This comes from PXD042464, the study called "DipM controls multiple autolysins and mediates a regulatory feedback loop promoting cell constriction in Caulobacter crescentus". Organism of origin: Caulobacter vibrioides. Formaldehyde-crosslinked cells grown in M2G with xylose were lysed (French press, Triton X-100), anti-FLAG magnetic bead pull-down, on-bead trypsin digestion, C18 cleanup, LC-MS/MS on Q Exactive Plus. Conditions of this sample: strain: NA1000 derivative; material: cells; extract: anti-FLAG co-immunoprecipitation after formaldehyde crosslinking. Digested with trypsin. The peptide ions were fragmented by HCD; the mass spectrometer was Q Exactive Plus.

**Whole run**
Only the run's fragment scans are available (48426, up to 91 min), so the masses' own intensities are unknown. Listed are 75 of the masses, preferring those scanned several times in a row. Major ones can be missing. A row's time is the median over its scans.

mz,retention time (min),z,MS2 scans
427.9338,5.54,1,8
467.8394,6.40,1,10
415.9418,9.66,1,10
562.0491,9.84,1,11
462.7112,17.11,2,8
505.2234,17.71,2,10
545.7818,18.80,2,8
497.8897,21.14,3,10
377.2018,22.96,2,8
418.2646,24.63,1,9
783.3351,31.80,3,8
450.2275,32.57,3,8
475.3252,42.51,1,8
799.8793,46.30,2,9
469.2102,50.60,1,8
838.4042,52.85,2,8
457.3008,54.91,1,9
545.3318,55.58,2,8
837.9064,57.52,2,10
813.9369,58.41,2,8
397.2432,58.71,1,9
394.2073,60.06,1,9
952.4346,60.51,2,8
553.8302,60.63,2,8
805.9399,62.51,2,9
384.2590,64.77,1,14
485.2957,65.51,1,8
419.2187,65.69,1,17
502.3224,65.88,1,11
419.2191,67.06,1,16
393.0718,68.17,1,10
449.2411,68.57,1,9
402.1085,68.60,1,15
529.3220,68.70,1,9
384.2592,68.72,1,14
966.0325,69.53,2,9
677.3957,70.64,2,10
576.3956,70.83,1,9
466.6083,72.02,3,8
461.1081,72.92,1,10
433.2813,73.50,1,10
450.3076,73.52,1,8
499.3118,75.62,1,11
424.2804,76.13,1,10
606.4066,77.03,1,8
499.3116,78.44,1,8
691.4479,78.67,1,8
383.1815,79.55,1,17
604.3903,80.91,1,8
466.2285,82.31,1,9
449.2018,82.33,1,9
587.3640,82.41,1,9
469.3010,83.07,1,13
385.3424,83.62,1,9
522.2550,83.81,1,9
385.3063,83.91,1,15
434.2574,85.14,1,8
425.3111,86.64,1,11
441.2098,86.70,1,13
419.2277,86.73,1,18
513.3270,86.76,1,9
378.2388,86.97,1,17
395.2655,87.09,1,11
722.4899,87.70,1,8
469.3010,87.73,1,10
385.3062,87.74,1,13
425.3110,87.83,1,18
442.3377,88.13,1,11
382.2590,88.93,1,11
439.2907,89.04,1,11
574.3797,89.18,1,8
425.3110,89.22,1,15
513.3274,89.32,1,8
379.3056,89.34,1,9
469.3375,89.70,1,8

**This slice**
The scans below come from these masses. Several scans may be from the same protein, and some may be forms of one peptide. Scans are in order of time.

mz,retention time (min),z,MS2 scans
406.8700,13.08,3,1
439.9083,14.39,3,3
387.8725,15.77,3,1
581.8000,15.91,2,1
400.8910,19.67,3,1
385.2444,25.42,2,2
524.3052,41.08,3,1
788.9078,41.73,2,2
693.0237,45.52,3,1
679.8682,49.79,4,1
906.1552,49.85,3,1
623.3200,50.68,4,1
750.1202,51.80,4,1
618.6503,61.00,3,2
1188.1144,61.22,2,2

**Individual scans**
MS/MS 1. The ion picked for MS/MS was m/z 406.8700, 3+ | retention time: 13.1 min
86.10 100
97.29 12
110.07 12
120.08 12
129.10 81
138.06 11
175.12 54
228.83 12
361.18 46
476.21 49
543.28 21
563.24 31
Putative peptide: LKGEDLSDADR, probability 0.99
Identified fragments: 86.10 is imm. L/I, 175.12 is y1, 361.18 is y3, 476.21 is y4, 543.28 is b5, 563.24 is y5

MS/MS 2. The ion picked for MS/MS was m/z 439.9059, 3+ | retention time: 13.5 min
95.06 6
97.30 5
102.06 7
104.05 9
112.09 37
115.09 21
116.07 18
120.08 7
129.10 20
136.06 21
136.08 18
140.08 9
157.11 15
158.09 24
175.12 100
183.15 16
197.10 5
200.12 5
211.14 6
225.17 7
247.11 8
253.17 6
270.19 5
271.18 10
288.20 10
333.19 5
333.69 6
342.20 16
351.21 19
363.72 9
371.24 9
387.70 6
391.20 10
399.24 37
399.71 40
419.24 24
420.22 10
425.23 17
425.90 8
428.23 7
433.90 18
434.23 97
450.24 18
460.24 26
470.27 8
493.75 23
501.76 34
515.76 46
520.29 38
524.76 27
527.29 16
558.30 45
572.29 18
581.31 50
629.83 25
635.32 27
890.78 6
Putative peptide: RIEAGRDTMIR, probability 0.99
Identified fragments: 102.06 is imm. E, 104.05 is imm. M, 112.09 is imm. R-NH3, 157.11 is y1-H2O, 158.09 is y1-NH3, 175.12 is y1, 200.12 is b3++, 253.17 is b2-NH3, 270.19 is b2, 271.18 is y2-NH3, 288.20 is y2, 333.19 is b6-H2O++, 333.69 is b6-NH3++, 342.20 is b6++, 371.24 is a3, 387.70 is y6-NH3++, 391.20 is b7-NH3++, 399.24 is b3, 399.71 is b7++, 419.24 is y3, 433.90 is precursor-H2O+++, 434.23 is precursor-NH3+++, 450.24 is b8++, 460.24 is y8++, 470.27 is b4, 515.76 is b9++, 520.29 is y4, 524.76 is y9++, 527.29 is b5, 572.29 is b10++, 581.31 is y10++, 635.32 is y5

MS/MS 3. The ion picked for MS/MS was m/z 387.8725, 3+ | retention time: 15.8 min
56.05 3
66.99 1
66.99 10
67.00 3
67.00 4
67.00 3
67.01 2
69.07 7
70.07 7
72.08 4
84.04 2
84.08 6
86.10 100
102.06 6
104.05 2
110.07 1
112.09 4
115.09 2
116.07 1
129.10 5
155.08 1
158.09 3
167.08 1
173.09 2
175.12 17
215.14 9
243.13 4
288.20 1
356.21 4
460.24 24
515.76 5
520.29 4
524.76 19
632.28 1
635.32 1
Against scan 2, this peptide measures about 156.10 Da lighter. The peaks in common include scan 2's y1, y2, y4, y5, y8++ and y9++. Shifted by that mass: that scan's b3 to 243.13 (b2 here).
Putative peptide: IEAGRDTMIR, probability 0.99
Identified fragments: 84.04 is imm. E-H2O, 86.10 is imm. L/I, 102.06 is imm. E, 104.05 is imm. M, 112.09 is imm. R-NH3, 158.09 is y1-NH3, 175.12 is y1, 215.14 is a2, 243.13 is b2, 288.20 is y2, 460.24 is y8++, 515.76 is y9-H2O++, 520.29 is y4, 524.76 is y9++, 635.32 is y5

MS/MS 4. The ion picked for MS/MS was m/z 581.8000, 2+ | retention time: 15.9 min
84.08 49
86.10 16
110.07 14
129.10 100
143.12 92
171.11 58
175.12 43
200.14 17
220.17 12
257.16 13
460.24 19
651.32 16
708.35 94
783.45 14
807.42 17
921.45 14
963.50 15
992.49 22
Putative peptide: AVAGGVGGANYAR, probability 0.99
Identified fragments: 143.12 is a2, 171.11 is b2, 175.12 is y1, 651.32 is y6, 708.35 is y7, 807.42 is y8, 921.45 is y10, 992.49 is y11

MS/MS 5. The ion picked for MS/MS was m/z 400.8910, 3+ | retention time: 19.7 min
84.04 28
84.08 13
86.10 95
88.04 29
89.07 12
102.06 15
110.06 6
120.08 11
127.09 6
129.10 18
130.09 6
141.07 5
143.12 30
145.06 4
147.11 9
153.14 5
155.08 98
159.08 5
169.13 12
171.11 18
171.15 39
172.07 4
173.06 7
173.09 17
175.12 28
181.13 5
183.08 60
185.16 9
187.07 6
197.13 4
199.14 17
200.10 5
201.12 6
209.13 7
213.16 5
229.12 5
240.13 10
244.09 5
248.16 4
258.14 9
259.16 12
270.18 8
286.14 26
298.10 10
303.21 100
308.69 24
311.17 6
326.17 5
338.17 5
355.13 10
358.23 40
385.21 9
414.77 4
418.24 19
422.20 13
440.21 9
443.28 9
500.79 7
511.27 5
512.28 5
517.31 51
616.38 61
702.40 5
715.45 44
Putative peptide: EADGIVVVDKR, probability 0.99
Identified fragments: 84.04 is imm. E-H2O, 84.08 is imm. K-NH3, 86.10 is imm. L/I, 88.04 is imm. D, 102.06 is a1, 143.12 is internal GI-CO, 145.06 is internal DG-CO, 159.08 is internal AD-CO, 171.11 is internal GI, 171.15 is internal VV-CO, 173.06 is internal DG, 173.09 is a2, 175.12 is y1, 183.08 is b2-H2O, 185.16 is internal IV-CO, 187.07 is internal AD, 199.14 is internal VV, 213.16 is internal IV, 244.09 is internal ADG, 259.16 is y4++, 270.18 is internal GIV, 286.14 is internal DGI, 298.10 is b3-H2O, 303.21 is y2, 308.69 is y5++, 355.13 is b4-H2O, 358.23 is y6++, 385.21 is internal DGIV, 414.77 is y7++, 418.24 is y3, 443.28 is y8++, 500.79 is y9++, 517.31 is y4, 616.38 is y5, 715.45 is y6

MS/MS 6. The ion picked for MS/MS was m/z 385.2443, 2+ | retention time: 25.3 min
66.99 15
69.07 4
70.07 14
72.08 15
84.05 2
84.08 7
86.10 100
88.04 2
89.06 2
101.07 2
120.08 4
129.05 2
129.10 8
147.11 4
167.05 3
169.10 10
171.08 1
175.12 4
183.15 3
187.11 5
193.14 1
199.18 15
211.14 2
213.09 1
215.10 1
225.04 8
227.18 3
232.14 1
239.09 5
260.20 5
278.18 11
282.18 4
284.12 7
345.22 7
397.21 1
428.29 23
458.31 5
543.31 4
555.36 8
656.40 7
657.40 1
Putative peptide: ILDPAIK, probability 0.98
Identified fragments: 70.07 is imm. P, 84.08 is imm. K-NH3, 86.10 is imm. L/I, 88.04 is imm. D, 129.10 is y1-H2O, 147.11 is y1, 169.10 is internal PA, 199.18 is a2, 213.09 is internal DP, 227.18 is b2, 260.20 is y2, 282.18 is internal PAI, 284.12 is internal DPA, 397.21 is internal LDPA, 428.29 is y4, 543.31 is y5, 656.40 is y6

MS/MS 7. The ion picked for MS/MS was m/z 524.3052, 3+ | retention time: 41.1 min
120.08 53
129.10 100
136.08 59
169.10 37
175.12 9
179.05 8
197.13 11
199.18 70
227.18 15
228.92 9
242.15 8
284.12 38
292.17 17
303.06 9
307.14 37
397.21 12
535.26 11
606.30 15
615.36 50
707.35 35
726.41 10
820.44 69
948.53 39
Putative peptide: ILDPAIKLTATC[+57.0215]VR, probability 0.99
Identified fragments: 169.10 is internal PA, 175.12 is y1, 199.18 is a2, 227.18 is b2, 284.12 is internal DPA, 397.21 is internal LDPA, 535.26 is y4, 606.30 is y5, 615.36 is y11++, 707.35 is y6, 820.44 is y7, 948.53 is y8

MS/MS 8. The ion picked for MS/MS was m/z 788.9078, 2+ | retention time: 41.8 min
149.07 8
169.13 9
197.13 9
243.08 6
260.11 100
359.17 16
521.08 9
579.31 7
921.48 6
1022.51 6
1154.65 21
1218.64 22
Putative peptide: MQVPVTGDAVATLM[+15.9949]K, probability 0.90
Identified fragments: 169.13 is internal VP-CO, 197.13 is internal VP, 243.08 is b2-NH3, 260.11 is b2, 359.17 is b3, 579.31 is y5, 1022.51 is y10, 1154.65 is y12-CH4SO, 1218.64 is y12

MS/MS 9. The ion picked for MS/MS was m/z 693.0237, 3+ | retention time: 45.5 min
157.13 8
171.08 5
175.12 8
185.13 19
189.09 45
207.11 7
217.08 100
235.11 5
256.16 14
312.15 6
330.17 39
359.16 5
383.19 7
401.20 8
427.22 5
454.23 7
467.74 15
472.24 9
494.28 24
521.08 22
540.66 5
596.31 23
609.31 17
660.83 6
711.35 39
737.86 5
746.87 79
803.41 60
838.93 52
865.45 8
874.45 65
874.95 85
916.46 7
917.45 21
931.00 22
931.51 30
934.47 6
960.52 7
Putative peptide: SEIAALATETGVPIDDYRR, probability 0.99
Identified fragments: 157.13 is internal IA-CO, 175.12 is y1, 185.13 is internal IA, 189.09 is a2, 217.08 is b2, 256.16 is internal IAA, 312.15 is b3-H2O, 330.17 is b3, 383.19 is b4-H2O, 401.20 is b4, 454.23 is b5-H2O, 467.74 is y7++, 472.24 is b5, 494.28 is y3, 596.31 is y10++, 609.31 is y4, 660.83 is y11++, 711.35 is y12++, 737.86 is y13-H2O++, 746.87 is y13++, 803.41 is y14++, 838.93 is y15++, 865.45 is y16-H2O++, 874.45 is y16++, 874.95 is y16++ isotope, 916.46 is y7-H2O, 917.45 is y7-NH3, 931.00 is y17++, 934.47 is y7

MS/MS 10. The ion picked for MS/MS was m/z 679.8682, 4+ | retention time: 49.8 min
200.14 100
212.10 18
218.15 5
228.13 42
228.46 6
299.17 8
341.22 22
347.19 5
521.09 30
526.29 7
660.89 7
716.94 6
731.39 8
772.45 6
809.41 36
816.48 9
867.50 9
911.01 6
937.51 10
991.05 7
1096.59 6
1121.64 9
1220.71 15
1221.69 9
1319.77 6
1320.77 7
Putative peptide: NIIANPNC[+57.0215]STAQLVVALKPLHDEAK, probability 0.99
Identified fragments: 200.14 is a2, 212.10 is internal NP, 218.15 is y2, 228.13 is b2, 299.17 is internal IAN, 341.22 is b3, 347.19 is y3, 526.29 is b5, 716.94 is y13++, 772.45 is y14-NH3++, 809.41 is y7, 816.48 is y15++, 937.51 is y8, 1121.64 is y10, 1220.71 is y11, 1319.77 is y12, 1320.77 is y12 isotope

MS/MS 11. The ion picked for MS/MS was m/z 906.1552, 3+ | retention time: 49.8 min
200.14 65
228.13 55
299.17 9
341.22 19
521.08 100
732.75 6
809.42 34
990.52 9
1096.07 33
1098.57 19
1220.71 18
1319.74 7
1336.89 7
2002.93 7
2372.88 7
Same neutral mass as scan 10, in a different charge state and at about the same time. Recurring here: scan 10's b2, b3, y7, y11 and y12.
Putative peptide: NIIANPNC[+57.0215]STAQLVVALKPLHDEAK, probability 0.90
Identified fragments: 200.14 is a2, 228.13 is b2, 299.17 is internal IAN, 341.22 is b3, 809.42 is y7, 990.52 is y18++, 1096.07 is y20++, 1220.71 is y11, 1319.74 is y12

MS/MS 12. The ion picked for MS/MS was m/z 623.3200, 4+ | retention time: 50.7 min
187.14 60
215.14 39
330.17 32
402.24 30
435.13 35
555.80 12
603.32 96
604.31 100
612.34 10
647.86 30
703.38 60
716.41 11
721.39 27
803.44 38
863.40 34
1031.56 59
Putative peptide: IRKDPTVENGLAFWC[+57.0215]VSDNLR, probability 0.90
Identified fragments: 330.17 is internal TVE, 402.24 is y3, 555.80 is b10++, 603.32 is b11-H2O++, 604.31 is y5, 612.34 is b11++, 647.86 is b12++, 703.38 is y6, 721.39 is b13++, 863.40 is y7

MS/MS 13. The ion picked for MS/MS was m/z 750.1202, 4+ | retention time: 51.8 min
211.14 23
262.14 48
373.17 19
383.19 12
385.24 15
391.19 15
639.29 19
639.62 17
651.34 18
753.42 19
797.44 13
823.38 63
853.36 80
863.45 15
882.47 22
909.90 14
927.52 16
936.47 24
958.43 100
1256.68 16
Putative peptide: IAKEPISLETPIGDEEDSHLGDFIEDK, probability 0.90
Identified fragments: 211.14 is internal PI, 262.14 is y2, 373.17 is y3-H2O, 383.19 is internal PIGD, 391.19 is y3, 639.29 is y17+++, 651.34 is y5, 797.44 is b15++, 823.38 is y7, 853.36 is y15++, 909.90 is y16++, 936.47 is y8, 958.43 is y17++

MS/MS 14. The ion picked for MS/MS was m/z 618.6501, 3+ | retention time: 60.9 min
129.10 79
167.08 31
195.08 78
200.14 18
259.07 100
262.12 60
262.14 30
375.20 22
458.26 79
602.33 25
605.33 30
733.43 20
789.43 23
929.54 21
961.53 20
Putative peptide: EM[+15.9949]FNILEEVKFPVDK, probability 0.99
Identified fragments: 129.10 is y1-H2O, 259.07 is b2-H2O, 262.12 is internal FN, 262.14 is y2, 458.26 is y4, 602.33 is y10++, 605.33 is y5, 733.43 is y6, 789.43 is y13++, 961.53 is y8

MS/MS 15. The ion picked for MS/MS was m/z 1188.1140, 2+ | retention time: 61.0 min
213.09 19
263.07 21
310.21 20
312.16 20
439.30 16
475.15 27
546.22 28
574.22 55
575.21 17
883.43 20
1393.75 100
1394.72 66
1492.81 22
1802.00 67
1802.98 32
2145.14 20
Putative peptide: M[+15.9949]DPDVPLVVPEVNPEAVNSIPK, probability 0.60
Identified fragments: 213.09 is internal DP, 263.07 is b2, 310.21 is internal VPL, 312.16 is internal PDV, 475.15 is b4, 546.22 is a5, 574.22 is b5, 883.43 is b8, 1393.75 is y13, 1492.81 is y14, 1802.00 is y17

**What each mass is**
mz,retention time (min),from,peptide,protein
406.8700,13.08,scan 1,LKGEDLSDADR,rpoD
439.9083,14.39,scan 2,RIEAGRDTMIR,rpoD
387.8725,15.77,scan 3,IEAGRDTMIR,rpoD
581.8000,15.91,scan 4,AVAGGVGGANYAR,cdzD
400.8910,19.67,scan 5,EADGIVVVDKR,asd
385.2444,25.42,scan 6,ILDPAIK,asd
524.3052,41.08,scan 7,ILDPAIKLTATC[+57.0215]VR,asd
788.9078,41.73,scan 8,MQVPVTGDAVATLM[+15.9949]K,CCNA_03352
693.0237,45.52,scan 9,SEIAALATETGVPIDDYRR,rpoD
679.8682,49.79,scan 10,NIIANPNC[+57.0215]STAQLVVALKPLHDEAK,asd
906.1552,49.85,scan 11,NIIANPNC[+57.0215]STAQLVVALKPLHDEAK,asd
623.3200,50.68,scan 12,IRKDPTVENGLAFWC[+57.0215]VSDNLR,asd
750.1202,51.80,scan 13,IAKEPISLETPIGDEEDSHLGDFIEDK,rpoD
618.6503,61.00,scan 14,EM[+15.9949]FNILEEVKFPVDK,asd
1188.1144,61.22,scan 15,M[+15.9949]DPDVPLVVPEVNPEAVNSIPK (uncertain),"asd, if the peptide is right"

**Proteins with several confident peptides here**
- Scans 1, 2, 3, 9 and 13: 5 peptides of RNA polymerase sigma factor RpoD (rpoD, P52324). These scans cover residues 139-149, 272-282, 381-399 and 539-565 of its 652 residues.
- Scans 5, 6, 7, 10, 11, 12 and 14: 6 peptides of Aspartate-semialdehyde dehydrogenase (asd, A0A0H3C356). These scans cover residues 17-31, 122-146, 221-234, 264-274 and 296-316 of its 342 residues. Scan 15 may belong here too.